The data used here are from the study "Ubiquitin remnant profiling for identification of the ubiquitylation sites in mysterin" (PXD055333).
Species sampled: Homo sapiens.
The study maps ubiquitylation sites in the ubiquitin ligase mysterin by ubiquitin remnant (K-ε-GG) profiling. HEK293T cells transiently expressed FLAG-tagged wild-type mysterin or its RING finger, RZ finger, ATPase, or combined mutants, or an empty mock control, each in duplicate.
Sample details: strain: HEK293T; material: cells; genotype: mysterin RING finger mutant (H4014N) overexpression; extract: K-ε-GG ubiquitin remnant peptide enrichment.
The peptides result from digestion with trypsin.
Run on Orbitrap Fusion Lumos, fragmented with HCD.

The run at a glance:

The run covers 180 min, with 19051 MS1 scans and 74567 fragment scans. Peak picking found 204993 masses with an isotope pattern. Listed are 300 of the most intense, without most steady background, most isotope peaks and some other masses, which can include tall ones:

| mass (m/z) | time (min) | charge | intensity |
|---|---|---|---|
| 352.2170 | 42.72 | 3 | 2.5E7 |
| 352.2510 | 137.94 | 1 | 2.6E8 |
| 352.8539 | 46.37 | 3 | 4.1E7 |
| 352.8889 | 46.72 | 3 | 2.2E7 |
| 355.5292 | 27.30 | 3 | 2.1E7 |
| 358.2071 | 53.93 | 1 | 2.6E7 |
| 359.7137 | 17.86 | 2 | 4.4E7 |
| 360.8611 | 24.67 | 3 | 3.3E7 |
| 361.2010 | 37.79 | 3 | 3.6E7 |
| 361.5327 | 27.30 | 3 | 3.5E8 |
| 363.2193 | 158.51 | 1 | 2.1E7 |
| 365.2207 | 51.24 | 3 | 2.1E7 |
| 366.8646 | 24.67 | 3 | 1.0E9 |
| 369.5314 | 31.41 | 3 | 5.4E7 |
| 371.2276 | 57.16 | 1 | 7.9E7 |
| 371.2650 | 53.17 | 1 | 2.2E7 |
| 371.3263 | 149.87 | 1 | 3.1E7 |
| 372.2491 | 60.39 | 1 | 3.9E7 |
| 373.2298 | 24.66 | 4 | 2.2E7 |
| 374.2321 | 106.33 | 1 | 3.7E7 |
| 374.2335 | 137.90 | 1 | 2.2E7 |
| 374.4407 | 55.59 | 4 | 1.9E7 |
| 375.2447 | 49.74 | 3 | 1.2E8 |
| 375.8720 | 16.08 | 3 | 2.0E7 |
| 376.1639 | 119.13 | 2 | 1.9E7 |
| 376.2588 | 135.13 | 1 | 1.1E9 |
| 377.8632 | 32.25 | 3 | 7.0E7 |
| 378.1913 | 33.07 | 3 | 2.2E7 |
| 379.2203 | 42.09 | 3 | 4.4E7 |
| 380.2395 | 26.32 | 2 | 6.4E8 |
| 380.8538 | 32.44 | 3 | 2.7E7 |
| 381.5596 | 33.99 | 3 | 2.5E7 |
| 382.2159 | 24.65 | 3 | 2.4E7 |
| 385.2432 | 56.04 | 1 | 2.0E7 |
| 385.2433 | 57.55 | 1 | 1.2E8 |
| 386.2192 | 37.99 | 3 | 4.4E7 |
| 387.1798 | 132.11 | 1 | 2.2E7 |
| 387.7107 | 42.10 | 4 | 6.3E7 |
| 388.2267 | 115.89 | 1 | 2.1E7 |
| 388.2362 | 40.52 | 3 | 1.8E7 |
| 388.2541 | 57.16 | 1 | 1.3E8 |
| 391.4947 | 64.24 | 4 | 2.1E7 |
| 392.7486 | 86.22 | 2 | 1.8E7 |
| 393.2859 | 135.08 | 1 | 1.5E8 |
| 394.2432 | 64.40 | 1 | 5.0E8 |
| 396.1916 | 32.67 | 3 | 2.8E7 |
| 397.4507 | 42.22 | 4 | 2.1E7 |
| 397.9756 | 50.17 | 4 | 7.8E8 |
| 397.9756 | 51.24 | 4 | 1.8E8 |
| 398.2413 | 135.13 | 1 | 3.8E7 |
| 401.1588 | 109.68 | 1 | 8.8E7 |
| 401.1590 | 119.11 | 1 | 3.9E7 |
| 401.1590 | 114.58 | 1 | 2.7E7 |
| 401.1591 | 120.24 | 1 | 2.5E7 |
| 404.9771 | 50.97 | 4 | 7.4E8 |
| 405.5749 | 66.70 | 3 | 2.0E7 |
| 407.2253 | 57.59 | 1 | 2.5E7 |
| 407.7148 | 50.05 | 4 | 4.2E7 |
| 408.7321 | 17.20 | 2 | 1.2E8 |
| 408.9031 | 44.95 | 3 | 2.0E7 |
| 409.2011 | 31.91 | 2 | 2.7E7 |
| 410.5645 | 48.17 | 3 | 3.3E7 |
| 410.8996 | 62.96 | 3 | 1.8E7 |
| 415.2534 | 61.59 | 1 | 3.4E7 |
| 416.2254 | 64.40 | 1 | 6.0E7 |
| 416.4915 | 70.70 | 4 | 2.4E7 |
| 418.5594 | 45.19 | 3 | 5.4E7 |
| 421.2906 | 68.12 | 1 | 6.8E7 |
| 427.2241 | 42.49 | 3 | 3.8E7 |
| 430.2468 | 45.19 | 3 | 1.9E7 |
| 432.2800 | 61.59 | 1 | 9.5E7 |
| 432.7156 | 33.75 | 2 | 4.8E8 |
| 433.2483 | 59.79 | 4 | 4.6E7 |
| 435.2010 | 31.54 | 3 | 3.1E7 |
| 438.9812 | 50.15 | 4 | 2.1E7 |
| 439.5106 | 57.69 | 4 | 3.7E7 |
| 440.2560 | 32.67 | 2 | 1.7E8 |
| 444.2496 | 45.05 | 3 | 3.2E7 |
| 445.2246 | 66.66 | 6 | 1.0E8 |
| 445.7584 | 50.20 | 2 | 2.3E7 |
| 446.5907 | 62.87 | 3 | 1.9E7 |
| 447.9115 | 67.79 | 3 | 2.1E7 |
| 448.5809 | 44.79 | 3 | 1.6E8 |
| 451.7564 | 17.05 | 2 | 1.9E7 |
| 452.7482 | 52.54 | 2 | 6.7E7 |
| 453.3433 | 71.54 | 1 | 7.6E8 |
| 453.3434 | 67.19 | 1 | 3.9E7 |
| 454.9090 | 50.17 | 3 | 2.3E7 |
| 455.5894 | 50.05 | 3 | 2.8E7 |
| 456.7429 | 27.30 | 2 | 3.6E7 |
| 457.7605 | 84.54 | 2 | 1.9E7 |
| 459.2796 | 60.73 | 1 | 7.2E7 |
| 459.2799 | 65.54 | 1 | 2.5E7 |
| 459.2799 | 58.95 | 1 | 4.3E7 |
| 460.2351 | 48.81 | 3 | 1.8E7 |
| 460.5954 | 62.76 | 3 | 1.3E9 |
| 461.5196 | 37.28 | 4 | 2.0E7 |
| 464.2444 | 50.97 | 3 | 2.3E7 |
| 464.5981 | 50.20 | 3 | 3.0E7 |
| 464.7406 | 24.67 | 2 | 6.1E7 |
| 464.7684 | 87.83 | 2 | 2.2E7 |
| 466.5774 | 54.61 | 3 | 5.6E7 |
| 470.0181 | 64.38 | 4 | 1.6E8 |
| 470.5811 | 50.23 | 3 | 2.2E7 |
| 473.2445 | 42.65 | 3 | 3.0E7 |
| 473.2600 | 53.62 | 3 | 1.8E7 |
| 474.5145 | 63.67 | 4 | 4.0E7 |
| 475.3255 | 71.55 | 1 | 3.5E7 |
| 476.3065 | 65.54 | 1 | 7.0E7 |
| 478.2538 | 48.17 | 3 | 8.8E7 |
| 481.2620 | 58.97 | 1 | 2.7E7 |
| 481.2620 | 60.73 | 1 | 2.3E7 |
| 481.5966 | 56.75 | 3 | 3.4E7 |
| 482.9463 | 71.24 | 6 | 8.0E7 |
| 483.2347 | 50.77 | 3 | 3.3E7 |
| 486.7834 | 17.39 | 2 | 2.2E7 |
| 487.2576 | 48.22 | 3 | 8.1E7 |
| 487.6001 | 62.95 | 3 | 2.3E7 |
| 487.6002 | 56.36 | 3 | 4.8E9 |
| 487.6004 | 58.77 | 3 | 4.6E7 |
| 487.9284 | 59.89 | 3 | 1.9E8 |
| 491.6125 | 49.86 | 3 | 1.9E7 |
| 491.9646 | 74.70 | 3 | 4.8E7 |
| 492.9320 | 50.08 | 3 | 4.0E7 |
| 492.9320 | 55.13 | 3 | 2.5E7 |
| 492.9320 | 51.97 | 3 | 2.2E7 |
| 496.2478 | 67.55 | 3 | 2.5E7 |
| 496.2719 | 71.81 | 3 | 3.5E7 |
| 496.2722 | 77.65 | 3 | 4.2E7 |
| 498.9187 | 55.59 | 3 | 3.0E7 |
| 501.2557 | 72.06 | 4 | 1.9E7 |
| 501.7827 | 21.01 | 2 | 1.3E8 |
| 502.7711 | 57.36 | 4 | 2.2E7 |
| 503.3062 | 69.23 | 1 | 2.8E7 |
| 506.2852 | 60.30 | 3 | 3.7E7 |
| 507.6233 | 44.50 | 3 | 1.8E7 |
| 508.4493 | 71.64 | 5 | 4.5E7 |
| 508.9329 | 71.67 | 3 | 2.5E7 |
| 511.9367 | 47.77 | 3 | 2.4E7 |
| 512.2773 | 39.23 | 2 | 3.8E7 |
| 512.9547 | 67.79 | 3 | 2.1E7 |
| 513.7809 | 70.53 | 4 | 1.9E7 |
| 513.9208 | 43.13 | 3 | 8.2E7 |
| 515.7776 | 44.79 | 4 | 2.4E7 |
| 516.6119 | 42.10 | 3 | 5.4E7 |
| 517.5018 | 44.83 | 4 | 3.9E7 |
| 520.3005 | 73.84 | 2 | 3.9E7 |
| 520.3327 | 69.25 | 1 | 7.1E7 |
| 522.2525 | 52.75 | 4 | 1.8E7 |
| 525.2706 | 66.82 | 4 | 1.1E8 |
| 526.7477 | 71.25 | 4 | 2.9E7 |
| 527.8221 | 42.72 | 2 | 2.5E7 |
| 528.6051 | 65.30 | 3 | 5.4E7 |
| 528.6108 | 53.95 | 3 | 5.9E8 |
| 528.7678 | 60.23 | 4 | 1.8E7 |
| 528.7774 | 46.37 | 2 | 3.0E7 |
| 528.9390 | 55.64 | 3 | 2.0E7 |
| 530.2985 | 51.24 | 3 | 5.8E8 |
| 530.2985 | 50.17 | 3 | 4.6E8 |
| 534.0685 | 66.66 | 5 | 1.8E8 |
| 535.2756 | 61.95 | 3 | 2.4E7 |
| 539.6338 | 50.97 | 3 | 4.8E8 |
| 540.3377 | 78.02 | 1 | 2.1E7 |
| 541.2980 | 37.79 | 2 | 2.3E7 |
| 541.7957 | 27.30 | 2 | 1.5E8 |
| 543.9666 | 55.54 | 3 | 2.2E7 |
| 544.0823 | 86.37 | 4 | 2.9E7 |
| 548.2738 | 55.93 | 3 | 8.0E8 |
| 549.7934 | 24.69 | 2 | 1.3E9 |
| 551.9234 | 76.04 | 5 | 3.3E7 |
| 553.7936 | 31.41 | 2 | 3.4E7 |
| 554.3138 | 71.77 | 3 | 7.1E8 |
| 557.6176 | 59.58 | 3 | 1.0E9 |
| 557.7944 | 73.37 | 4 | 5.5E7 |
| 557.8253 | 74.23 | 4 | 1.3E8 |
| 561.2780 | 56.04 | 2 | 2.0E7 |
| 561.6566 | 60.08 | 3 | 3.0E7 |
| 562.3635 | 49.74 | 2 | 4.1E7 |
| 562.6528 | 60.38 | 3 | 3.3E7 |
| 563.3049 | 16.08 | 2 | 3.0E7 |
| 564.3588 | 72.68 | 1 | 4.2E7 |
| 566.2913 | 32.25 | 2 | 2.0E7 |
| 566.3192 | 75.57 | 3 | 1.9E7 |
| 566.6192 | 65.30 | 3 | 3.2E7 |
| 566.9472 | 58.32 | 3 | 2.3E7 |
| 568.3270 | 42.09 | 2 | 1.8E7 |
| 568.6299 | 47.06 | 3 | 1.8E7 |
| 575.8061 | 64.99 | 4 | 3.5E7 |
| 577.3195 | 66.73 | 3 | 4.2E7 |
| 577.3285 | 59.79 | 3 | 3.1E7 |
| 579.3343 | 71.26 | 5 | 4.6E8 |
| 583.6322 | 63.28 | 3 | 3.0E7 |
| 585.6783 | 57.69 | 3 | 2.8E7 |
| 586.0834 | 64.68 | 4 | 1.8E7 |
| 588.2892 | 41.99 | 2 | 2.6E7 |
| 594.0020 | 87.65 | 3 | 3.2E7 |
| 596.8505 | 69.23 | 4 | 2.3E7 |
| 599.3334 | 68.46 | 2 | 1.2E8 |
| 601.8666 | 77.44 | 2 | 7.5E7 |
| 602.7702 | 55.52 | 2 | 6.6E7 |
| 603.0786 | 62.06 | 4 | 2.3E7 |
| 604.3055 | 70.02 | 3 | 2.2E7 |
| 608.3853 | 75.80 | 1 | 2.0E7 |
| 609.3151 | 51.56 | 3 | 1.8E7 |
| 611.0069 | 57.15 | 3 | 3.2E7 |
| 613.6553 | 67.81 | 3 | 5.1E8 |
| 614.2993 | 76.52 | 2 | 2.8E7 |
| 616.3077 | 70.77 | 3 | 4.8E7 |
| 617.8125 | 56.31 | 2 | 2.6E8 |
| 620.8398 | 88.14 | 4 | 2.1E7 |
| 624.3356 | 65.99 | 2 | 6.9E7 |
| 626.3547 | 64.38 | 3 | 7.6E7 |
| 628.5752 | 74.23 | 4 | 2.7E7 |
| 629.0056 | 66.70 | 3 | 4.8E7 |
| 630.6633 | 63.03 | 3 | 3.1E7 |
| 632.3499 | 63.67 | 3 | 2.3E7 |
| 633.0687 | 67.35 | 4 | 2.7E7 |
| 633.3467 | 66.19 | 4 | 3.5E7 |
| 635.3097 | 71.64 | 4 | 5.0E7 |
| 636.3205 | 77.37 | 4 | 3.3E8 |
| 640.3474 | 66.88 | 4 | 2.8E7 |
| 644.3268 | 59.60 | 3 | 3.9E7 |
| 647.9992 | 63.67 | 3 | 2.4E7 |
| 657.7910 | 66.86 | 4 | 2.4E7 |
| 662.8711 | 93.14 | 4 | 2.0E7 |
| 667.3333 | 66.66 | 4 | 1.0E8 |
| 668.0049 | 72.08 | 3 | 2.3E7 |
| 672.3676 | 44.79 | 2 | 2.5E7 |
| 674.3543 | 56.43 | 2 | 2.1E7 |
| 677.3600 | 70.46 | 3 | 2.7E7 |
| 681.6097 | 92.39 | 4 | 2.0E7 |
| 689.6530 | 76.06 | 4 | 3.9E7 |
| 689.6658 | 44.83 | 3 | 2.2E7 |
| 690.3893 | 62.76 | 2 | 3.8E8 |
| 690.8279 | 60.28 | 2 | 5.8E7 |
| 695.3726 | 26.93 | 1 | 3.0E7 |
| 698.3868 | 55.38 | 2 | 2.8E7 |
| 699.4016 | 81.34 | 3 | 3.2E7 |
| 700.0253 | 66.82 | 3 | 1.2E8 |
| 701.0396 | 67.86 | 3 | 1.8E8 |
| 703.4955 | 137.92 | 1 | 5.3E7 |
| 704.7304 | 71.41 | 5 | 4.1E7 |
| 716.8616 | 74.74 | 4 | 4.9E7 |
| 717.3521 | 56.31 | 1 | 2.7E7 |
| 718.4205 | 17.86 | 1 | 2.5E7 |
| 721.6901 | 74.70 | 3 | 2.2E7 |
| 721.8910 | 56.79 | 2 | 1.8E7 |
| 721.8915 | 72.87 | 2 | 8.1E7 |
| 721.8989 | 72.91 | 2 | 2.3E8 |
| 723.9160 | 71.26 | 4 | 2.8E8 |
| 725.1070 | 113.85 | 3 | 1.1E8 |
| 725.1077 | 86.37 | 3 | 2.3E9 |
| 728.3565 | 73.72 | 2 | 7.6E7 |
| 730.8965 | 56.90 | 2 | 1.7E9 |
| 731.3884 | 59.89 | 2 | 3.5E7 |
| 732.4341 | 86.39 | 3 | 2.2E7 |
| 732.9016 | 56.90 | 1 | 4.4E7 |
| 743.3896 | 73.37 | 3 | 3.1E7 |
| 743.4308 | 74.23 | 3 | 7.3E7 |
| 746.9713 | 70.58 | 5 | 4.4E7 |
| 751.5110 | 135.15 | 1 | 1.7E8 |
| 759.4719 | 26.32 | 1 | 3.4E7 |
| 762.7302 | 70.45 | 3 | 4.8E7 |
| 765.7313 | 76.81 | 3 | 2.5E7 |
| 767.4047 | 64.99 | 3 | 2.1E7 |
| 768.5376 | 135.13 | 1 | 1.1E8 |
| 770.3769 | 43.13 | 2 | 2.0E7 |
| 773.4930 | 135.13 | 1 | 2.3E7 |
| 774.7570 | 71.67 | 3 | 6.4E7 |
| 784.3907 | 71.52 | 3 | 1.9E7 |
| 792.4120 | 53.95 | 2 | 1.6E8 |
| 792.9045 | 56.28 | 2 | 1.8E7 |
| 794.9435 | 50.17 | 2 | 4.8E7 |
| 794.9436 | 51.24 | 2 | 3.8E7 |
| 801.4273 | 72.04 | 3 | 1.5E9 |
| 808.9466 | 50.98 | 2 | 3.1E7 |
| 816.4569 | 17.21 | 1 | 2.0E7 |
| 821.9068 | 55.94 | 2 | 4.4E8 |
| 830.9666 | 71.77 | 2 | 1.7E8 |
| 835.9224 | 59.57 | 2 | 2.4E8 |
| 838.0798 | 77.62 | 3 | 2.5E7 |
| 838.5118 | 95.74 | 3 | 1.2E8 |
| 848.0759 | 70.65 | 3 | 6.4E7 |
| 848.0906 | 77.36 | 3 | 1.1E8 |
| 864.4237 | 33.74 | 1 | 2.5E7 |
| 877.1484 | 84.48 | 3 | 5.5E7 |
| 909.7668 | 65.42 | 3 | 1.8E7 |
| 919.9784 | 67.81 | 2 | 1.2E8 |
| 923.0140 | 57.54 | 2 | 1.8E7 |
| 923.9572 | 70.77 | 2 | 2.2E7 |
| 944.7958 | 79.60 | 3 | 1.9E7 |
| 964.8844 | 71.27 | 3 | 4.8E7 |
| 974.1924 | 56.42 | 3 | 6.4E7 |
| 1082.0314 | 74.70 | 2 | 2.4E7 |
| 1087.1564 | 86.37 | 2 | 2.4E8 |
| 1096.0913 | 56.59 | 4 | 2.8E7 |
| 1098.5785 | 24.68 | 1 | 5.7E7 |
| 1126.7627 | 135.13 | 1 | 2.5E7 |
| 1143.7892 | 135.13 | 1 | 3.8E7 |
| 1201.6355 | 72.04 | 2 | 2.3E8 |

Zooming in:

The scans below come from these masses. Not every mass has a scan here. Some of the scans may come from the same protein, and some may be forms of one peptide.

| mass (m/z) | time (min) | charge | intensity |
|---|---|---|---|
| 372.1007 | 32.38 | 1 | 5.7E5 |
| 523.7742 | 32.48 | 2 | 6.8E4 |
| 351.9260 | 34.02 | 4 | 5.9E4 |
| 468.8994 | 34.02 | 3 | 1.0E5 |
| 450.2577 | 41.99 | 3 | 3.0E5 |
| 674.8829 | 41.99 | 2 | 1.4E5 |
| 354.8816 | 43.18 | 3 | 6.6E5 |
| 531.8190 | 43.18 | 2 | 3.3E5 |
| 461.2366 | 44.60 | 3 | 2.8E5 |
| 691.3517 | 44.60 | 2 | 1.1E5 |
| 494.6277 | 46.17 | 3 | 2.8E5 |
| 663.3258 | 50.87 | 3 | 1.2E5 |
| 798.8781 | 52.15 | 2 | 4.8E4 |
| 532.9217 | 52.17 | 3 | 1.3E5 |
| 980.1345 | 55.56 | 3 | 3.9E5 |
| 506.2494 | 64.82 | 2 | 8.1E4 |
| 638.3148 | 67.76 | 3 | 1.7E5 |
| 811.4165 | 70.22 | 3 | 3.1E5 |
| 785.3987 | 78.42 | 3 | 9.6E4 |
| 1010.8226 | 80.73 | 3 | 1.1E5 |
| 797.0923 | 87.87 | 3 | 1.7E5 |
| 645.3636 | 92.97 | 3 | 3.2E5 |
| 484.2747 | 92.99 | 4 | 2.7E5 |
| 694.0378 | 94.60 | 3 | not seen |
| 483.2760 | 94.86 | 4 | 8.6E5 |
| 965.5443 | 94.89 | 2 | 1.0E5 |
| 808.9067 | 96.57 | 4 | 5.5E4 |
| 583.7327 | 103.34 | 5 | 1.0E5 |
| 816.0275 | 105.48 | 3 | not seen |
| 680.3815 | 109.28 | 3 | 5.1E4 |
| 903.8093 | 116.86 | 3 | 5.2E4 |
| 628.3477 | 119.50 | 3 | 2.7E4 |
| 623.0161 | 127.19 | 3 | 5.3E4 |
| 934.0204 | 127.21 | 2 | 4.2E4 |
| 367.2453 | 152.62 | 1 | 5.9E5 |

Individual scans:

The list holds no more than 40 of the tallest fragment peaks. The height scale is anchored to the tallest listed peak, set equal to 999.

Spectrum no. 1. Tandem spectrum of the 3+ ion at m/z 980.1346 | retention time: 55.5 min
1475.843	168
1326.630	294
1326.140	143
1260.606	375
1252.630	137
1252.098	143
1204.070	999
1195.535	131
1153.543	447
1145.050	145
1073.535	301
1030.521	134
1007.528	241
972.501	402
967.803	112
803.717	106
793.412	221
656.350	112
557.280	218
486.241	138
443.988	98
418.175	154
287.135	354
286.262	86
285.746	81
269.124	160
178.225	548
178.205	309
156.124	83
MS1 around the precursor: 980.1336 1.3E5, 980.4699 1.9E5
Interpretation: not identified

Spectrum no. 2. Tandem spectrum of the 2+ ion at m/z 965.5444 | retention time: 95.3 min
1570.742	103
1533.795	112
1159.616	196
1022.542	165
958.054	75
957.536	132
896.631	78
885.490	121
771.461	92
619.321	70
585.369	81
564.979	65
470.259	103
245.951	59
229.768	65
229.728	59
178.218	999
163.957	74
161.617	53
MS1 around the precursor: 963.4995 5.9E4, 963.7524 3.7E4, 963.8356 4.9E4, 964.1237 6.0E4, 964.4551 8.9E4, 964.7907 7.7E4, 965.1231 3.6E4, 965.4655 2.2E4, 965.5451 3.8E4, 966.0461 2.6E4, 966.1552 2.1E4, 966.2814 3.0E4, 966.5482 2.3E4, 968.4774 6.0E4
Interpretation: GLLINFIHHNWPSLLR
P(correct): 90%
Other contenders: none
From: DNA topoisomerase 2-alpha (TOP2A, P11388)
Ions assigned:
1570.742	103 = none
1533.795	112 = y12
1159.616	196 = b10
1022.542	165 = y8
958.054	75 = none
957.536	132 = none
896.631	78 = none
885.490	121 = y7
771.461	92 = y6
619.321	70 = none
585.369	81 = y5
564.979	65 = none
470.259	103 = none
245.951	59 = none
229.768	65 = none
229.728	59 = none
178.218	999 = none
163.957	74 = none
161.617	53 = none

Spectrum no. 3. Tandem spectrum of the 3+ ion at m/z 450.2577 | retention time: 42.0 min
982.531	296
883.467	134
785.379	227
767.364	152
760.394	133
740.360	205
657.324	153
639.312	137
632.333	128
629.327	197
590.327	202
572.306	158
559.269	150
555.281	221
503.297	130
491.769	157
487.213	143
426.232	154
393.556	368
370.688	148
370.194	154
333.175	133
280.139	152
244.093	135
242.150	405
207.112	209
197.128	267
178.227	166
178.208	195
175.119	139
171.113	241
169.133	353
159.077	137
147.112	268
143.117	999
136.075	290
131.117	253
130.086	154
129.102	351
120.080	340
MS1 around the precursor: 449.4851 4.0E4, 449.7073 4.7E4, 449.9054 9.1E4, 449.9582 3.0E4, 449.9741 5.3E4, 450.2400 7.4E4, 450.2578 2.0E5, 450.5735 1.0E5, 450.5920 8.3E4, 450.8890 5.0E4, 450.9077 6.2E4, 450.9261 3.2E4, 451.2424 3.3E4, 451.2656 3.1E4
Interpretation: GIPVVEHK[GG]VEK
P(correct): 90%
Other contenders: none
From: DNA topoisomerase 2-alpha (TOP2A, P11388) (or a close relative)
Ions assigned:
982.531	296 = y7
883.467	134 = y6
785.379	227 = none
767.364	152 = none
760.394	133 = none
740.360	205 = none
657.324	153 = none
639.312	137 = none
632.333	128 = none
629.327	197 = none
590.327	202 = none
572.306	158 = none
559.269	150 = none
555.281	221 = none
503.297	130 = none
491.769	157 = y7++
487.213	143 = none
426.232	154 = none
393.556	368 = y9+++
370.688	148 = none
370.194	154 = none
333.175	133 = none
280.139	152 = none
244.093	135 = none
242.150	405 = none
207.112	209 = none
197.128	267 = none
178.227	166 = none
178.208	195 = none
175.119	139 = none
171.113	241 = b2
169.133	353 = none
159.077	137 = none
147.112	268 = y1
143.117	999 = a2
136.075	290 = none
131.117	253 = none
130.086	154 = y1-NH3
129.102	351 = y1-H2O
120.080	340 = none

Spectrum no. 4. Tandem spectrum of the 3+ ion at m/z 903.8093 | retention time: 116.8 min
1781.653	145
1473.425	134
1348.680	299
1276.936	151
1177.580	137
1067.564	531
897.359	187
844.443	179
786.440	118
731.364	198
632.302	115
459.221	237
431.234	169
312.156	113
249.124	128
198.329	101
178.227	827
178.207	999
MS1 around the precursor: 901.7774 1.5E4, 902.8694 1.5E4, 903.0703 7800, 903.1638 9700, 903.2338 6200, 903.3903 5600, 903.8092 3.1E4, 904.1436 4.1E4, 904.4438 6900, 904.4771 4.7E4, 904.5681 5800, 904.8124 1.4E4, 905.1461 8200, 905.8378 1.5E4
Interpretation: EVTFVPGLYK[GG]IFDEILVNAADNK
P(correct): 60%
Other contenders: none
From: DNA topoisomerase 2-alpha (TOP2A, P11388) (or a close relative), if the peptide is right
Ions assigned:
1781.653	145 = none
1473.425	134 = none
1348.680	299 = y12
1276.936	151 = none
1177.580	137 = none
1067.564	531 = y18++
897.359	187 = none
844.443	179 = y8
786.440	118 = none
731.364	198 = y7
632.302	115 = y6
459.221	237 = b4-H2O
431.234	169 = none
312.156	113 = b3-H2O
249.124	128 = none
198.329	101 = none
178.227	827 = none
178.207	999 = none

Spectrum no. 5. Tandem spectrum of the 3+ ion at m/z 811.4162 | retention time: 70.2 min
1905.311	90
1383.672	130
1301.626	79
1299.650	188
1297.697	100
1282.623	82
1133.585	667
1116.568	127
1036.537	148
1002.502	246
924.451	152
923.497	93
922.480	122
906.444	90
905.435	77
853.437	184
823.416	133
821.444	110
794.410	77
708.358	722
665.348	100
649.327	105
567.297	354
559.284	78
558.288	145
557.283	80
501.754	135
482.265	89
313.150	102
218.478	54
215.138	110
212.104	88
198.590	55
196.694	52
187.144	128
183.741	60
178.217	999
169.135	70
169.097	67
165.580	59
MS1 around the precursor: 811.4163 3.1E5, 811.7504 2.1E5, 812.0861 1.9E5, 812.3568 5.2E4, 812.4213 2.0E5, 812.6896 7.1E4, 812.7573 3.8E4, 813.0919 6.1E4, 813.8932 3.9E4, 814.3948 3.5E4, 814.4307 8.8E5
Interpretation: LPAEEK[GG]APVSYPNTLPESFTK
P(correct): 90%
Other contenders: none
From: Negative elongation factor B (NELFB, Q8WX92)
Ions assigned:
1905.311	90 = none
1383.672	130 = y12
1301.626	79 = none
1299.650	188 = b11
1297.697	100 = none
1282.623	82 = b11-NH3
1133.585	667 = y10
1116.568	127 = y10-NH3
1036.537	148 = y9
1002.502	246 = y17-H2O++
924.451	152 = none
923.497	93 = none
922.480	122 = y8
906.444	90 = none
905.435	77 = none
853.437	184 = b7
823.416	133 = none
821.444	110 = y7
794.410	77 = none
708.358	722 = y6
665.348	100 = none
649.327	105 = none
567.297	354 = y10++
559.284	78 = none
558.288	145 = y10-H2O++
557.283	80 = none
501.754	135 = none
482.265	89 = y4
313.150	102 = int. PNT
218.478	54 = none
215.138	110 = int. TL
212.104	88 = int. PN
198.590	55 = none
196.694	52 = none
187.144	128 = int. TL-CO
183.741	60 = none
178.217	999 = none
169.135	70 = none
169.097	67 = int. PA
165.580	59 = none

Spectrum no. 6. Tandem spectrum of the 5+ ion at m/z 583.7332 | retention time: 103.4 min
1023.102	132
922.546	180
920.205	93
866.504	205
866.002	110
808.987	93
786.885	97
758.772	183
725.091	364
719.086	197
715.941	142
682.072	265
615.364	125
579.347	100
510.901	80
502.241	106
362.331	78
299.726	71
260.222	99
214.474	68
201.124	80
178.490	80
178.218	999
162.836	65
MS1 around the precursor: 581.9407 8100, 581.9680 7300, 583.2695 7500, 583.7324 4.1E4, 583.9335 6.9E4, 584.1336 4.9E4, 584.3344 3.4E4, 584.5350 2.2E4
Interpretation: AAIGC[Carbamidomethyl]GIVESILNWVKFKAQVQLNKK
P(correct): 60%
Other contenders: none
From: DNA topoisomerase 2-alpha (TOP2A, P11388), if the peptide is right
Ions assigned:
1023.102	132 = none
922.546	180 = y15++
920.205	93 = none
866.504	205 = y14++ M+1
866.002	110 = y14++
808.987	93 = y13++
786.885	97 = none
758.772	183 = none
725.091	364 = y18+++
719.086	197 = none
715.941	142 = y12++
682.072	265 = y17+++
615.364	125 = y15+++
579.347	100 = none
510.901	80 = none
502.241	106 = none
362.331	78 = none
299.726	71 = none
260.222	99 = none
214.474	68 = none
201.124	80 = none
178.490	80 = none
178.218	999 = none
162.836	65 = none

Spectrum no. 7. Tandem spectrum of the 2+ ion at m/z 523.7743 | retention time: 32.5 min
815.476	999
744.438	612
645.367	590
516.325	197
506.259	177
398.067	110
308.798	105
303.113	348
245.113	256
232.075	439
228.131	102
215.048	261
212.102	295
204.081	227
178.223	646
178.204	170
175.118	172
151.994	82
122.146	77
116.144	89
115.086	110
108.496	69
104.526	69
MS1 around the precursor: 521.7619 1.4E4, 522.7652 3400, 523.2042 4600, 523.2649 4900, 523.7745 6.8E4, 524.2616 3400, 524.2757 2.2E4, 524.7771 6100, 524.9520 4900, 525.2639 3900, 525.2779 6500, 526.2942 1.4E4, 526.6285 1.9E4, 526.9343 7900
Interpretation: AC[Carbamidomethyl]AVEVK[GG]R
P(correct): 99%
Other contenders: none
From: Negative elongation factor B (NELFB, Q8WX92)
Ions assigned:
815.476	999 = y6
744.438	612 = y5
645.367	590 = y4
516.325	197 = y3
506.259	177 = none
398.067	110 = none
308.798	105 = none
303.113	348 = b3
245.113	256 = none
232.075	439 = b2
228.131	102 = none
215.048	261 = none
212.102	295 = none
204.081	227 = a2
178.223	646 = none
178.204	170 = none
175.118	172 = y1
151.994	82 = none
122.146	77 = none
116.144	89 = none
115.086	110 = none
108.496	69 = none
104.526	69 = none

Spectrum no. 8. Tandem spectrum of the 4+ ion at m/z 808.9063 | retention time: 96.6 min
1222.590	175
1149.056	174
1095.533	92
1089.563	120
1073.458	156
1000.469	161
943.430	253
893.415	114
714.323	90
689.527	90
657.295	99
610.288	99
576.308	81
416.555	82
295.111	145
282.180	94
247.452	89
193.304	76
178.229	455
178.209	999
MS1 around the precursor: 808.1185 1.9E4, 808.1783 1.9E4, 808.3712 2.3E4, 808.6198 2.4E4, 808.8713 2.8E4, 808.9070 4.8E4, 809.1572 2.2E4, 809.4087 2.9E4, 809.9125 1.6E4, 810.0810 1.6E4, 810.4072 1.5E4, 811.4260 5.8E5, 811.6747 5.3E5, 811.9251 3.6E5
Interpretation: MYVPALIFGQLLTSSNYDDDEK[GG]KVTGGR isolated at M+1
P(correct): 35%
Other contenders: MYVPALIFGQLLTSSNYDDDEKK[GG]VTGGR isolated at M+1 (prob. 25%)
The peaks do not settle the modification site.
From: DNA topoisomerase 2-alpha (TOP2A, P11388), if the peptide is right
Ions assigned, taking the likeliest candidate:
1222.590	175 = y21++
1149.056	174 = y20++
1095.533	92 = none
1089.563	120 = none
1073.458	156 = none
1000.469	161 = none
943.430	253 = y16++
893.415	114 = none
714.323	90 = none
689.527	90 = none
657.295	99 = none
610.288	99 = none
576.308	81 = none
416.555	82 = none
295.111	145 = b2
282.180	94 = int. PAL
247.452	89 = none
193.304	76 = none
178.229	455 = none
178.209	999 = none

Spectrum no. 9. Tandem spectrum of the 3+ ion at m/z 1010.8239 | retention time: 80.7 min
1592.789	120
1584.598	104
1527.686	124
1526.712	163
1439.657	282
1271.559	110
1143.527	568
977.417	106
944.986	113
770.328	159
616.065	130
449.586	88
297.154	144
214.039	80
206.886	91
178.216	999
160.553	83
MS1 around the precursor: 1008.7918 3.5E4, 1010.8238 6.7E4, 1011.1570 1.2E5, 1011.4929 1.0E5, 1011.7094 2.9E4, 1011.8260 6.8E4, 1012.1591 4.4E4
Interpretation: K[GG]QGQSGIISC[Carbamidomethyl]IAFSPAQPLYAC[Carbamidomethyl]GSYGR
P(correct): 60%
Other contenders: none
From: Telomerase Cajal body protein 1 (WRAP53, Q9BUR4), if the peptide is right
Ions assigned:
1592.789	120 = none
1584.598	104 = none
1527.686	124 = none
1526.712	163 = y14
1439.657	282 = y13
1271.559	110 = none
1143.527	568 = y10
977.417	106 = none
944.986	113 = none
770.328	159 = y7
616.065	130 = none
449.586	88 = none
297.154	144 = int. PAQ
214.039	80 = none
206.886	91 = none
178.216	999 = none
160.553	83 = none

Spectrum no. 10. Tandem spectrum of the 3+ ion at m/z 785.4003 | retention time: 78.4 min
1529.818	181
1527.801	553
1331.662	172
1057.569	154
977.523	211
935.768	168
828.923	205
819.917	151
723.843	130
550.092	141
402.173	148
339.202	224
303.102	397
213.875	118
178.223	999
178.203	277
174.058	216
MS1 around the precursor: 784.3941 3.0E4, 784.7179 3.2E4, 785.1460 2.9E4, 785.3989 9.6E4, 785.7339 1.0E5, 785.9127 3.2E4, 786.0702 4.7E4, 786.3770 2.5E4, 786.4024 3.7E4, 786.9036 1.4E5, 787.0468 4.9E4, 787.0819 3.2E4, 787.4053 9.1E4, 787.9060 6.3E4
Interpretation: [Acetyl]-MEVSPLQPVNENMQVNK[GG]IK
P(correct): 85%
Other contenders: none
From: DNA topoisomerase 2-alpha (TOP2A, P11388)
Ions assigned:
1529.818	181 = none
1527.801	553 = y12
1331.662	172 = y10
1057.569	154 = none
977.523	211 = none
935.768	168 = none
828.923	205 = none
819.917	151 = y13-NH3++
723.843	130 = none
550.092	141 = none
402.173	148 = b3
339.202	224 = int. PLQ
303.102	397 = b2
213.875	118 = none
178.223	999 = none
178.203	277 = none
174.058	216 = b1

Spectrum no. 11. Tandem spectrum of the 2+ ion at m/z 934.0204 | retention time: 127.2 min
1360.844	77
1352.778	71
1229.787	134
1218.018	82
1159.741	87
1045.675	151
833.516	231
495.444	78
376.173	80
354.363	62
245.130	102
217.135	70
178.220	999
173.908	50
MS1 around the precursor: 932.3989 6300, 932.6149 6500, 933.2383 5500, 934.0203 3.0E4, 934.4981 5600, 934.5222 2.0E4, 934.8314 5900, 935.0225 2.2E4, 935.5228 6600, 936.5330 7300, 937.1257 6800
Interpretation: MLMMMALLVPLVYTIK
P(correct): 90%
Other contenders: none
From: Cytochrome c1, heme protein, mitochondrial (CYC1, P08574)
Ions assigned:
1360.844	77 = y12
1352.778	71 = none
1229.787	134 = y11
1218.018	82 = none
1159.741	87 = none
1045.675	151 = y9
833.516	231 = y7
495.444	78 = none
376.173	80 = b3
354.363	62 = none
245.130	102 = b2
217.135	70 = a2
178.220	999 = none
173.908	50 = none

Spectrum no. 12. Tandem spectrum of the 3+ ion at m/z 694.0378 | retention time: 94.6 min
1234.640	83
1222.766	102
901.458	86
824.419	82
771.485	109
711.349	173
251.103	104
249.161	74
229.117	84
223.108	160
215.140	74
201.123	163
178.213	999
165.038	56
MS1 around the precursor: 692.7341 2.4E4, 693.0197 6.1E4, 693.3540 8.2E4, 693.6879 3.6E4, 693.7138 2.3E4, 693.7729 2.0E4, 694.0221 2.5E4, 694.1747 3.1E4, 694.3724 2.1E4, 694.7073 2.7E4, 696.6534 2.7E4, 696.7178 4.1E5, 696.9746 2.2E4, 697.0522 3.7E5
Interpretation: IETDTK[GG]VLEILYEFPR
P(correct): 60%
Other contenders: none
From: Coiled-coil domain-containing protein R3HCC1L (R3HCC1L, Q7Z5L2), if the peptide is right
Ions assigned:
1234.640	83 = none
1222.766	102 = none
901.458	86 = b7
824.419	82 = y6
771.485	109 = none
711.349	173 = y5
251.103	104 = none
249.161	74 = none
229.117	84 = none
223.108	160 = none
215.140	74 = a2
201.123	163 = none
178.213	999 = none
165.038	56 = none

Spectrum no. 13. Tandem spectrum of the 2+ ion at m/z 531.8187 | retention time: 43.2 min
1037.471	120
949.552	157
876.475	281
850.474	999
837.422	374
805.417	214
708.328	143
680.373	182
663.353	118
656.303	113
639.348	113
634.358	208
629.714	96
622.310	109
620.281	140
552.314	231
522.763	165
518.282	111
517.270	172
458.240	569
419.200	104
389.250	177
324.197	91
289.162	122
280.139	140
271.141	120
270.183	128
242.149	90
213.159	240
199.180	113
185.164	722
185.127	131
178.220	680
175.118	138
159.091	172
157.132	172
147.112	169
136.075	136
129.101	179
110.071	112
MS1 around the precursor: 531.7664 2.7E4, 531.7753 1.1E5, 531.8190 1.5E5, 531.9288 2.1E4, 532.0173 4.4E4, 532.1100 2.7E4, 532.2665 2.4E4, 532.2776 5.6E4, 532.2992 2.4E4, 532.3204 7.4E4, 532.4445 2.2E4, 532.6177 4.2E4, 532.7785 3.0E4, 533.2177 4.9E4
Interpretation: IVGLQYK[GG]K
P(correct): 99%
Other contenders: none
From: DNA topoisomerase 2-alpha (TOP2A, P11388) (or a close relative)
Ions assigned:
1037.471	120 = none
949.552	157 = y7
876.475	281 = none
850.474	999 = y6
837.422	374 = none
805.417	214 = none
708.328	143 = none
680.373	182 = y4
663.353	118 = y4-NH3
656.303	113 = none
639.348	113 = none
634.358	208 = none
629.714	96 = none
622.310	109 = none
620.281	140 = none
552.314	231 = y3
522.763	165 = none
518.282	111 = none
517.270	172 = none
458.240	569 = none
419.200	104 = none
389.250	177 = y2
324.197	91 = none
289.162	122 = none
280.139	140 = none
271.141	120 = none
270.183	128 = b3
242.149	90 = none
213.159	240 = b2
199.180	113 = none
185.164	722 = a2
185.127	131 = none
178.220	680 = none
175.118	138 = none
159.091	172 = none
157.132	172 = none
147.112	169 = y1
136.075	136 = imm Y
129.101	179 = y1-H2O
110.071	112 = none

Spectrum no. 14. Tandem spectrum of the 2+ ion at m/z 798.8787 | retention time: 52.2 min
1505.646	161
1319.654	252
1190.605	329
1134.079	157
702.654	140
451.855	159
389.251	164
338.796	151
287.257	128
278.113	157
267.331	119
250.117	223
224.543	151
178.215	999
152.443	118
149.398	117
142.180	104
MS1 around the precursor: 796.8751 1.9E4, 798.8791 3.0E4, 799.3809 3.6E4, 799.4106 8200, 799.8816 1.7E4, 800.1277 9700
Interpretation: NYEDEDSLK[GG]TLR
P(correct): 90%
Other contenders: none
From: DNA topoisomerase 2-alpha (TOP2A, P11388)
Ions assigned:
1505.646	161 = none
1319.654	252 = y10
1190.605	329 = y9
1134.079	157 = none
702.654	140 = none
451.855	159 = none
389.251	164 = y3
338.796	151 = none
287.257	128 = none
278.113	157 = b2
267.331	119 = none
250.117	223 = a2
224.543	151 = none
178.215	999 = none
152.443	118 = none
149.398	117 = none
142.180	104 = none

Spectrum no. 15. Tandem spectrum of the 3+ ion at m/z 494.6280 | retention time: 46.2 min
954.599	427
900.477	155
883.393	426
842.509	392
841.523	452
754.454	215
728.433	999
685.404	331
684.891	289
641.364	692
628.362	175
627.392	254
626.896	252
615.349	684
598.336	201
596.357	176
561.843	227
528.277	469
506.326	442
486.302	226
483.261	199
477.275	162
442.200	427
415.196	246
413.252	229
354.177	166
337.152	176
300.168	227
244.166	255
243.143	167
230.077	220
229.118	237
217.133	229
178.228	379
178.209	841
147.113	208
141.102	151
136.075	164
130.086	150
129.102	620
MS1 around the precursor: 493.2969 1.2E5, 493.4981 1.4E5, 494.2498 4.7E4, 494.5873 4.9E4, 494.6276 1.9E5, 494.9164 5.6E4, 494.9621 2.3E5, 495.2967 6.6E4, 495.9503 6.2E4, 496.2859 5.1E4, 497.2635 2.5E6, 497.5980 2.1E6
Interpretation: IDGK[GG]IIIENKPK
P(correct): 99%
Other contenders: none
From: DNA topoisomerase 2-alpha (TOP2A, P11388)
Ions assigned:
954.599	427 = y8
900.477	155 = none
883.393	426 = none
842.509	392 = none
841.523	452 = y7
754.454	215 = b6
728.433	999 = y6
685.404	331 = none
684.891	289 = y11++
641.364	692 = b5
628.362	175 = none
627.392	254 = y10++
626.896	252 = none
615.349	684 = y5
598.336	201 = none
596.357	176 = none
561.843	227 = none
528.277	469 = b4
506.326	442 = none
486.302	226 = y4
483.261	199 = none
477.275	162 = none
442.200	427 = none
415.196	246 = int. DGK[GG]
413.252	229 = int. GK[GG]I
354.177	166 = none
337.152	176 = none
300.168	227 = int. GK[GG]
244.166	255 = y2
243.143	167 = none
230.077	220 = none
229.118	237 = b2
217.133	229 = none
178.228	379 = none
178.209	841 = none
147.113	208 = y1
141.102	151 = none
136.075	164 = none
130.086	150 = y1-NH3
129.102	620 = y1-H2O

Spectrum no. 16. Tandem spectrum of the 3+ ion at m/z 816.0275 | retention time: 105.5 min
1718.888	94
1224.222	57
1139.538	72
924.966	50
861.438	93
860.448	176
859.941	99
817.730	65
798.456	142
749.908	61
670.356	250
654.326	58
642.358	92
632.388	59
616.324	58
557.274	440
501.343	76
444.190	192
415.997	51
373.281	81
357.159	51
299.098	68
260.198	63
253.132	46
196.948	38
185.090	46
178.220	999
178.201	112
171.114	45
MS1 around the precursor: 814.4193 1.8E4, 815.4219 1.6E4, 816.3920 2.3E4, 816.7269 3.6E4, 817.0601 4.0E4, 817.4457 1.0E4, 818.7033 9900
Interpretation: C[Carbamidomethyl]EFC[Carbamidomethyl]GEFFEN[Deamidated]RK[GG]GLSSHAR
P(correct): 50%
Other contenders: C[Carbamidomethyl]EFC[Carbamidomethyl]GEFFENRK[GG]GLSSHAR isolated at M+1 (prob. 10%)
Deamidation and a 13C precursor both add about 1 Da.
From: Protein Wiz (WIZ, O95785), if the peptide is right
Ions assigned, taking the likeliest candidate:
1718.888	94 = none
1224.222	57 = none
1139.538	72 = none
924.966	50 = none
861.438	93 = none
860.448	176 = none
859.941	99 = none
817.730	65 = none
798.456	142 = none
749.908	61 = none
670.356	250 = y6
654.326	58 = none
642.358	92 = none
632.388	59 = none
616.324	58 = none
557.274	440 = y5
501.343	76 = none
444.190	192 = none
415.997	51 = none
373.281	81 = none
357.159	51 = none
299.098	68 = none
260.198	63 = none
253.132	46 = none
196.948	38 = none
185.090	46 = none
178.220	999 = none
178.201	112 = none
171.114	45 = none

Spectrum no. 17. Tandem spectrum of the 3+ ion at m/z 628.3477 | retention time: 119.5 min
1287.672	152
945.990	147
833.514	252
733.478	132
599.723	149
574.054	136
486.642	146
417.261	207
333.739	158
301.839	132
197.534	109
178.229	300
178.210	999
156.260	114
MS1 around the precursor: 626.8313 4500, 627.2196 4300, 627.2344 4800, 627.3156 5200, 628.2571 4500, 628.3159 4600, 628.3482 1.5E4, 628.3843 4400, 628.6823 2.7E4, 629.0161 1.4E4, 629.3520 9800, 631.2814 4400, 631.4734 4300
Interpretation: MLM[Oxidation]MMALLVPLVYTIK
P(correct): 20%
Other contenders: MLMM[Oxidation]MALLVPLVYTIK (prob. 15%); MLMMM[Oxidation]ALLVPLVYTIK (prob. 15%); M[Oxidation]LMMMALLVPLVYTIK (prob. 10%)
The peaks do not settle the modification site.
From: Cytochrome c1, heme protein, mitochondrial (CYC1, P08574), if the peptide is right
Ions assigned, taking the likeliest candidate:
1287.672	152 = none
945.990	147 = none
833.514	252 = y7
733.478	132 = none
599.723	149 = none
574.054	136 = none
486.642	146 = none
417.261	207 = y7++
333.739	158 = none
301.839	132 = none
197.534	109 = none
178.229	300 = none
178.210	999 = none
156.260	114 = none

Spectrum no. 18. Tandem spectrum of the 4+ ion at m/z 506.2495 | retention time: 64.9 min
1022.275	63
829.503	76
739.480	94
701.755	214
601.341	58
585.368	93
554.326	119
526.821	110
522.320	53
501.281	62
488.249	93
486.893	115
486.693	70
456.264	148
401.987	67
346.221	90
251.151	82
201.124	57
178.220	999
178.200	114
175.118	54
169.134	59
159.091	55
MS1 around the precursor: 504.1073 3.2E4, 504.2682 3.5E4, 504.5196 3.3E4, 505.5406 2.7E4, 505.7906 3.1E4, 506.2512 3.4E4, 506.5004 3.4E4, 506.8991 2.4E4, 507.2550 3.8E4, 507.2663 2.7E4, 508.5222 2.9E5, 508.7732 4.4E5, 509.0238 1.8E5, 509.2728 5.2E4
Interpretation: no confident match

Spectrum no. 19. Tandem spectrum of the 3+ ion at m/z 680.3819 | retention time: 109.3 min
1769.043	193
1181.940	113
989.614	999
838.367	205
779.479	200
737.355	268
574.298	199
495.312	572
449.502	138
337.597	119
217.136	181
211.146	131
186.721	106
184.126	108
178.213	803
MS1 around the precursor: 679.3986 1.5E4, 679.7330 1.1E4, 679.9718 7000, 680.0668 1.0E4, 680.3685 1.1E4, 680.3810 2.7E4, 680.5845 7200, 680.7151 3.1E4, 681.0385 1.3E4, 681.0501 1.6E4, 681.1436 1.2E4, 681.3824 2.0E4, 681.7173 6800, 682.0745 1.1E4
Interpretation: MLM[Oxidation]MMALLVPLVYTIKR
P(correct): 20%
Other contenders: MLMM[Oxidation]MALLVPLVYTIKR (prob. 15%); M[Oxidation]LMMMALLVPLVYTIKR (prob. 15%); MLMMM[Oxidation]ALLVPLVYTIKR (prob. 10%)
The peaks do not settle the modification site.
From: Cytochrome c1, heme protein, mitochondrial (CYC1, P08574), if the peptide is right
Ions assigned, taking the likeliest candidate:
1769.043	193 = none
1181.940	113 = none
989.614	999 = y8
838.367	205 = b7
779.479	200 = y6
737.355	268 = none
574.298	199 = none
495.312	572 = y8++
449.502	138 = none
337.597	119 = none
217.136	181 = a2
211.146	131 = int. PL
186.721	106 = none
184.126	108 = none
178.213	803 = none

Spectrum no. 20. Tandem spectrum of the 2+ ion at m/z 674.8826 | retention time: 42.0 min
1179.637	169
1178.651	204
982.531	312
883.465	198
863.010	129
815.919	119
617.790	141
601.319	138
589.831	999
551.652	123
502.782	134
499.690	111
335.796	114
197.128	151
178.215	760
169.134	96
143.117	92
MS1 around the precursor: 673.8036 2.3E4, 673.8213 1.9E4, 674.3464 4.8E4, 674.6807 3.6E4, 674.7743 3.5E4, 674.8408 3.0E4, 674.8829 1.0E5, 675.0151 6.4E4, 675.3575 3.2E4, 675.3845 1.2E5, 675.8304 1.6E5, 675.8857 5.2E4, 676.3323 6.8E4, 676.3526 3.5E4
Interpretation: GIPVVEHK[GG]VEK
P(correct): 60%
Other contenders: GIPVVEHKVEK[GG] (prob. 30%)
The peaks do not settle the modification site.
From: DNA topoisomerase 2-alpha (TOP2A, P11388) (or a close relative)
Ions assigned, taking the likeliest candidate:
1179.637	169 = none
1178.651	204 = y9
982.531	312 = y7
883.465	198 = y6
863.010	129 = none
815.919	119 = none
617.790	141 = none
601.319	138 = none
589.831	999 = y9++
551.652	123 = none
502.782	134 = none
499.690	111 = none
335.796	114 = none
197.128	151 = int. PV
178.215	760 = none
169.134	96 = int. PV-CO
143.117	92 = a2

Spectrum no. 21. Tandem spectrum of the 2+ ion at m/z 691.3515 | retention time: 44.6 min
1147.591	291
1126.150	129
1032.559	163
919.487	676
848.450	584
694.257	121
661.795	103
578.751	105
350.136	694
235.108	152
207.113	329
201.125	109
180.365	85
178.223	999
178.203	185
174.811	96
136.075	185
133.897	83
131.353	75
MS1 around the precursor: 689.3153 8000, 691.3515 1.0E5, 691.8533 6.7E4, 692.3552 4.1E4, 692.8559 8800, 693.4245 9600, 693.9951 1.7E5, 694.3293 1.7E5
Interpretation: AYDIAGSTK[GG]DVK
P(correct): 70%
Other contenders: AYDIAGSTKDVK[GG] (prob. 20%)
The peaks do not settle the modification site.
From: DNA topoisomerase 2-alpha (TOP2A, P11388)
Ions assigned, taking the likeliest candidate:
1147.591	291 = y10
1126.150	129 = none
1032.559	163 = none
919.487	676 = y8
848.450	584 = y7
694.257	121 = none
661.795	103 = none
578.751	105 = none
350.136	694 = b3
235.108	152 = b2
207.113	329 = a2
201.125	109 = none
180.365	85 = none
178.223	999 = none
178.203	185 = none
174.811	96 = none
136.075	185 = imm Y
133.897	83 = none
131.353	75 = none

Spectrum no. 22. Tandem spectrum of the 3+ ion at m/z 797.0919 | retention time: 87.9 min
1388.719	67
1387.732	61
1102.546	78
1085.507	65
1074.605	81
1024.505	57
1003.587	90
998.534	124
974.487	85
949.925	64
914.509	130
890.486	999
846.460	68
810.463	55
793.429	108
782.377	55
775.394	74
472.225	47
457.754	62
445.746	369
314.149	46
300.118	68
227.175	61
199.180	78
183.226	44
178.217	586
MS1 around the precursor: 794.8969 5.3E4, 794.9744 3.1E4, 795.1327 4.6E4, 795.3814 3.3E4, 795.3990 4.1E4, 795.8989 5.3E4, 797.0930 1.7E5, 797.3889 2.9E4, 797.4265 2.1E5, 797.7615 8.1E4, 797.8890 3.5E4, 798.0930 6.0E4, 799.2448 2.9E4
Interpretation: IIGLDQVAGMSETALPGAFK[GG]TR
P(correct): 90%
Other contenders: none
From: Myosin-9 (MYH9, P35579)
Ions assigned:
1388.719	67 = none
1387.732	61 = none
1102.546	78 = none
1085.507	65 = none
1074.605	81 = y9
1024.505	57 = none
1003.587	90 = none
998.534	124 = b10
974.487	85 = none
949.925	64 = none
914.509	130 = none
890.486	999 = y7
846.460	68 = none
810.463	55 = none
793.429	108 = y6
782.377	55 = none
775.394	74 = none
472.225	47 = none
457.754	62 = none
445.746	369 = y7++
314.149	46 = none
300.118	68 = none
227.175	61 = b2
199.180	78 = a2
183.226	44 = none
178.217	586 = none

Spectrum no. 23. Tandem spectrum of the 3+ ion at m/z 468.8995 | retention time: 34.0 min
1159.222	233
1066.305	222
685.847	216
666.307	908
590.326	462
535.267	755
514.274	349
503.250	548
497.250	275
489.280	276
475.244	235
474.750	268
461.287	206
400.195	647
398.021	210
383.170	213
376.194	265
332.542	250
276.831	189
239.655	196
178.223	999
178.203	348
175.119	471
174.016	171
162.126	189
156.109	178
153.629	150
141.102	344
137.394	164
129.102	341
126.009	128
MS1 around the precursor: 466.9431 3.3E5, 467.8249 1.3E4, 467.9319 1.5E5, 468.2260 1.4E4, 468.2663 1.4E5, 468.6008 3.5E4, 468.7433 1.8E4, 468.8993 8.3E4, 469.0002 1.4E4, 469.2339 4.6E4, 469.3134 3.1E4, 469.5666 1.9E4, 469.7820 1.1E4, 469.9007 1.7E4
Interpretation: QRDPK[GG]MSC[Carbamidomethyl]IR
P(correct): 99%
Other contenders: none
From: DNA topoisomerase 2-alpha (TOP2A, P11388)
Ions assigned:
1159.222	233 = none
1066.305	222 = none
685.847	216 = none
666.307	908 = y5
590.326	462 = none
535.267	755 = y4
514.274	349 = none
503.250	548 = y7++
497.250	275 = b4
489.280	276 = none
475.244	235 = none
474.750	268 = none
461.287	206 = none
400.195	647 = b3
398.021	210 = none
383.170	213 = b3-NH3
376.194	265 = none
332.542	250 = none
276.831	189 = none
239.655	196 = none
178.223	999 = none
178.203	348 = none
175.119	471 = y1
174.016	171 = none
162.126	189 = none
156.109	178 = none
153.629	150 = none
141.102	344 = none
137.394	164 = none
129.102	341 = none
126.009	128 = none

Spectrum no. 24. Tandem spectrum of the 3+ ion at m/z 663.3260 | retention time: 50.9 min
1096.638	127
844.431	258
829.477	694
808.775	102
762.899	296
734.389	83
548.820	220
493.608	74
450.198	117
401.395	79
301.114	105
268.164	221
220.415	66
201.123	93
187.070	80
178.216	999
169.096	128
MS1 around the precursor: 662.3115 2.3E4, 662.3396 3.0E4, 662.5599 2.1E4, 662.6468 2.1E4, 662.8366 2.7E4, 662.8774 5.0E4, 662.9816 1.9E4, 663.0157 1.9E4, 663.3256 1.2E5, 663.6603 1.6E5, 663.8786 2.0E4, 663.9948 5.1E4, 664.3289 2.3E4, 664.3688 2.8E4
Interpretation: GGGEYGETWHK[GG]GGILANK
P(correct): 45%
Other contenders: GGGEYGETWHKGGILANK[GG] (prob. 15%)
The peaks do not settle the modification site.
From: Prolyl endopeptidase (PREP, P48147), if the peptide is right
Ions assigned, taking the likeliest candidate:
1096.638	127 = none
844.431	258 = y14++
829.477	694 = none
808.775	102 = none
762.899	296 = y13++
734.389	83 = y12++
548.820	220 = none
493.608	74 = none
450.198	117 = none
401.395	79 = none
301.114	105 = b4
268.164	221 = none
220.415	66 = none
201.123	93 = none
187.070	80 = none
178.216	999 = none
169.096	128 = none

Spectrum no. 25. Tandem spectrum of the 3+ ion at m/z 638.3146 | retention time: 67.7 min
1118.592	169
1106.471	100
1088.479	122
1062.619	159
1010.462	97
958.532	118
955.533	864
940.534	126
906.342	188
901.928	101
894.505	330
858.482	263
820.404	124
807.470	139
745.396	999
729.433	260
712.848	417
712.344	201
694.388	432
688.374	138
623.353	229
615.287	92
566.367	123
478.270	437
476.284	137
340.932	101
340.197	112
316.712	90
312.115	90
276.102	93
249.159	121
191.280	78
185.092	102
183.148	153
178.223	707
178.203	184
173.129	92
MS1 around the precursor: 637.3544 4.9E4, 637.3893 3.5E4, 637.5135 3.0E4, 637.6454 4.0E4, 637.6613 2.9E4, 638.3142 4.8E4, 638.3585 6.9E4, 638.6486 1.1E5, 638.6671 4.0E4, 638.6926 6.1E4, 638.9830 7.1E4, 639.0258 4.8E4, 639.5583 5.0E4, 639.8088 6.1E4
Interpretation: YSGPEDDAAISLAFSK[GG]K
P(correct): 80%
Other contenders: YSGPEDDAAISLAFSKK[GG] (prob. 10%)
The peaks do not settle the modification site.
From: DNA topoisomerase 2-alpha (TOP2A, P11388)
Ions assigned, taking the likeliest candidate:
1118.592	169 = none
1106.471	100 = b11
1088.479	122 = none
1062.619	159 = none
1010.462	97 = none
958.532	118 = none
955.533	864 = none
940.534	126 = none
906.342	188 = b9
901.928	101 = none
894.505	330 = y7
858.482	263 = none
820.404	124 = none
807.470	139 = y6
745.396	999 = none
729.433	260 = none
712.848	417 = none
712.344	201 = none
694.388	432 = y5
688.374	138 = none
623.353	229 = y4
615.287	92 = none
566.367	123 = none
478.270	437 = none
476.284	137 = y3
340.932	101 = none
340.197	112 = none
316.712	90 = none
312.115	90 = none
276.102	93 = none
249.159	121 = none
191.280	78 = none
185.092	102 = none
183.148	153 = none
178.223	707 = none
178.203	184 = none
173.129	92 = none

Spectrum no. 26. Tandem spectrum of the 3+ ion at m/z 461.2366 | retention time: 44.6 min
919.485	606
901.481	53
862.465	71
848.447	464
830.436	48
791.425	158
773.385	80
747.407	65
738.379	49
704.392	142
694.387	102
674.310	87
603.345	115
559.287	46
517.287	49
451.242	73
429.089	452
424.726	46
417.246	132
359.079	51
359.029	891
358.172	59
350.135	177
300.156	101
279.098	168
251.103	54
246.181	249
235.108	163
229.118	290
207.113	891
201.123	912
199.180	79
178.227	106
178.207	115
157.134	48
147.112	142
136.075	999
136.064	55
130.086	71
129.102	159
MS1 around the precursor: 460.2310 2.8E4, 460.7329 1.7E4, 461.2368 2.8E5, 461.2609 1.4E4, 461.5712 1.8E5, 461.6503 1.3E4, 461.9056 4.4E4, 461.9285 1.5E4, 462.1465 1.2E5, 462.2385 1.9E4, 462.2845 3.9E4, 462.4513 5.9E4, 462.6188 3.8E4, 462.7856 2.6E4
Interpretation: AYDIAGSTK[GG]DVK
P(correct): 99%
Other contenders: none
From: DNA topoisomerase 2-alpha (TOP2A, P11388)
Ions assigned:
919.485	606 = y8
901.481	53 = y8-H2O
862.465	71 = none
848.447	464 = y7
830.436	48 = y7-H2O
791.425	158 = y6
773.385	80 = none
747.407	65 = none
738.379	49 = none
704.392	142 = y5
694.387	102 = none
674.310	87 = none
603.345	115 = y4
559.287	46 = none
517.287	49 = none
451.242	73 = y8-H2O++
429.089	452 = none
424.726	46 = y7++
417.246	132 = none
359.079	51 = none
359.029	891 = none
358.172	59 = int. K[GG]D
350.135	177 = b3
300.156	101 = int. DIA
279.098	168 = int. YD
251.103	54 = int. YD-CO
246.181	249 = y2
235.108	163 = b2
229.118	290 = int. DI
207.113	891 = a2
201.123	912 = int. DI-CO
199.180	79 = none
178.227	106 = none
178.207	115 = none
157.134	48 = none
147.112	142 = y1
136.075	999 = imm Y
136.064	55 = none
130.086	71 = y1-NH3
129.102	159 = y1-H2O

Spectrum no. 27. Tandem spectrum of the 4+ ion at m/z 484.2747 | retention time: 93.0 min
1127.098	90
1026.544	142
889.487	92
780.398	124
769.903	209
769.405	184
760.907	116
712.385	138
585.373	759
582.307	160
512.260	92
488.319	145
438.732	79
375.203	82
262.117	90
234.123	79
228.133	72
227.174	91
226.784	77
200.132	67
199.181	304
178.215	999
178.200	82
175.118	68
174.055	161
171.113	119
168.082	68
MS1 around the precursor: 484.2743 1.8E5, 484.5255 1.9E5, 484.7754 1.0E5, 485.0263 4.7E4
Relative to scan 2, the neutral mass is about 4.00 Da heavier. The peaks in common include scan 2's y5. Moved by the same mass: that scan's y7 to 889.487, y8 to 1026.544.
Interpretation: GLLINFIHHNW[Trp->Kynurenin]PSLLR
P(correct): 85%
Other contenders: none
From: DNA topoisomerase 2-alpha (TOP2A, P11388)
Ions assigned:
1127.098	90 = none
1026.544	142 = y8
889.487	92 = y7
780.398	124 = none
769.903	209 = y12++ M+1
769.405	184 = y12++
760.907	116 = none
712.385	138 = y11++
585.373	759 = y5
582.307	160 = y9++
512.260	92 = int. NFIH
488.319	145 = y4
438.732	79 = none
375.203	82 = int. INF
262.117	90 = int. NF
234.123	79 = int. NF-CO
228.133	72 = int. IN
227.174	91 = int. LL
226.784	77 = none
200.132	67 = none
199.181	304 = int. LL-CO
178.215	999 = none
178.200	82 = none
175.118	68 = y1
174.055	161 = none
171.113	119 = b2
168.082	68 = none

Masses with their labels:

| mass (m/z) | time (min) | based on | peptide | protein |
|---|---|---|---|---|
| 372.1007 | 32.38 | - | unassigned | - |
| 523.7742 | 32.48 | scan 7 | AC[Carbamidomethyl]AVEVK[GG]R | NELFB |
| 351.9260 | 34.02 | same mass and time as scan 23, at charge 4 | QRDPK[GG]MSC[Carbamidomethyl]IR | TOP2A |
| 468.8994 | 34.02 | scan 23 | QRDPK[GG]MSC[Carbamidomethyl]IR | TOP2A |
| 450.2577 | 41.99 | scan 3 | GIPVVEHK[GG]VEK | TOP2A (or a close relative) |
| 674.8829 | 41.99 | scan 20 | GIPVVEHK[GG]VEK (site uncertain) | TOP2A (or a close relative) |
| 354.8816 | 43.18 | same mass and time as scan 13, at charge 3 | IVGLQYK[GG]K | TOP2A (or a close relative) |
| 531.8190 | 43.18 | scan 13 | IVGLQYK[GG]K | TOP2A (or a close relative) |
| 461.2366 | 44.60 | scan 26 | AYDIAGSTK[GG]DVK | TOP2A |
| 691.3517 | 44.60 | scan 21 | AYDIAGSTK[GG]DVK (site uncertain) | TOP2A |
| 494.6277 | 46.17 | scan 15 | IDGK[GG]IIIENKPK | TOP2A |
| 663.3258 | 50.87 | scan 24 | GGGEYGETWHK[GG]GGILANK (only a guess) | PREP, if the peptide is right |
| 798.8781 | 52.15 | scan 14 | NYEDEDSLK[GG]TLR | TOP2A |
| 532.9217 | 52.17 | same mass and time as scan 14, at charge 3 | NYEDEDSLK[GG]TLR | TOP2A |
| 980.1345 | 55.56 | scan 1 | unassigned | - |
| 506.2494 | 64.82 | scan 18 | unassigned | - |
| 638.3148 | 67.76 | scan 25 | YSGPEDDAAISLAFSK[GG]K (site uncertain) | TOP2A |
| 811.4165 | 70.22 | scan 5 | LPAEEK[GG]APVSYPNTLPESFTK | NELFB |
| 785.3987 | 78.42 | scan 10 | [Acetyl]-MEVSPLQPVNENMQVNK[GG]IK | TOP2A |
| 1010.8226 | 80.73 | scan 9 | K[GG]QGQSGIISC[Carbamidomethyl]IAFSPAQPLYAC[Carbamidomethyl]GSYGR (uncertain) | WRAP53, if the peptide is right |
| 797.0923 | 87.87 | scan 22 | IIGLDQVAGMSETALPGAFK[GG]TR | MYH9 |
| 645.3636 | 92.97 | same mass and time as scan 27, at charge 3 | GLLINFIHHNW[Trp->Kynurenin]PSLLR | TOP2A |
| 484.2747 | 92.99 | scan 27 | GLLINFIHHNW[Trp->Kynurenin]PSLLR | TOP2A |
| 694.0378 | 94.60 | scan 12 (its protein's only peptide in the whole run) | IETDTK[GG]VLEILYEFPR (uncertain) | R3HCC1L, if the peptide is right (rests on one peptide) |
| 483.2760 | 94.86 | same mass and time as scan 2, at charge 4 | GLLINFIHHNWPSLLR | TOP2A |
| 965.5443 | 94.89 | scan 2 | GLLINFIHHNWPSLLR | TOP2A |
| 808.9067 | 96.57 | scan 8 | MYVPALIFGQLLTSSNYDDDEK[GG]KVTGGR isolated at M+1 (only a guess) | TOP2A, if the peptide is right |
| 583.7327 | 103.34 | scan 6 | AAIGC[Carbamidomethyl]GIVESILNWVKFKAQVQLNKK (uncertain) | TOP2A, if the peptide is right |
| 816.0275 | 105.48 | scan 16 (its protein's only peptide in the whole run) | C[Carbamidomethyl]EFC[Carbamidomethyl]GEFFEN[Deamidated]RK[GG]GLSSHAR (only a guess) | WIZ, if the peptide is right (rests on one peptide) |
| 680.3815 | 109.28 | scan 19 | MLM[Oxidation]MMALLVPLVYTIKR (only a guess) | CYC1, if the peptide is right |
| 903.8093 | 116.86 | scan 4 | EVTFVPGLYK[GG]IFDEILVNAADNK (uncertain) | TOP2A (or a close relative), if the peptide is right |
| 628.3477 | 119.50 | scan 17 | MLM[Oxidation]MMALLVPLVYTIK (only a guess) | CYC1, if the peptide is right |
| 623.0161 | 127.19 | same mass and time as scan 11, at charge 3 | MLMMMALLVPLVYTIK | CYC1 |
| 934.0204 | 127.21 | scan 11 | MLMMMALLVPLVYTIK | CYC1 |
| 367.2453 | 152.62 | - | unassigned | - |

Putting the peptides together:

- Scans 2, 3, 10, 13, 14, 15, 20, 21, 23, 25, 26 and 27: 9 peptides of DNA topoisomerase 2-alpha (TOP2A, P11388). These scans cover residues 1-19, 97-106, 124-134, 243-254, 513-532, 551-566, 640-656 and 1059-1070 of its 1531 residues. 2 of the peptides could also come from a close relative. Scans 4, 6 and 8 may belong here too.
- Scans 5 and 7: 2 peptides of Negative elongation factor B (NELFB, Q8WX92). These scans cover residues 140-147 and 393-413 of its 580 residues.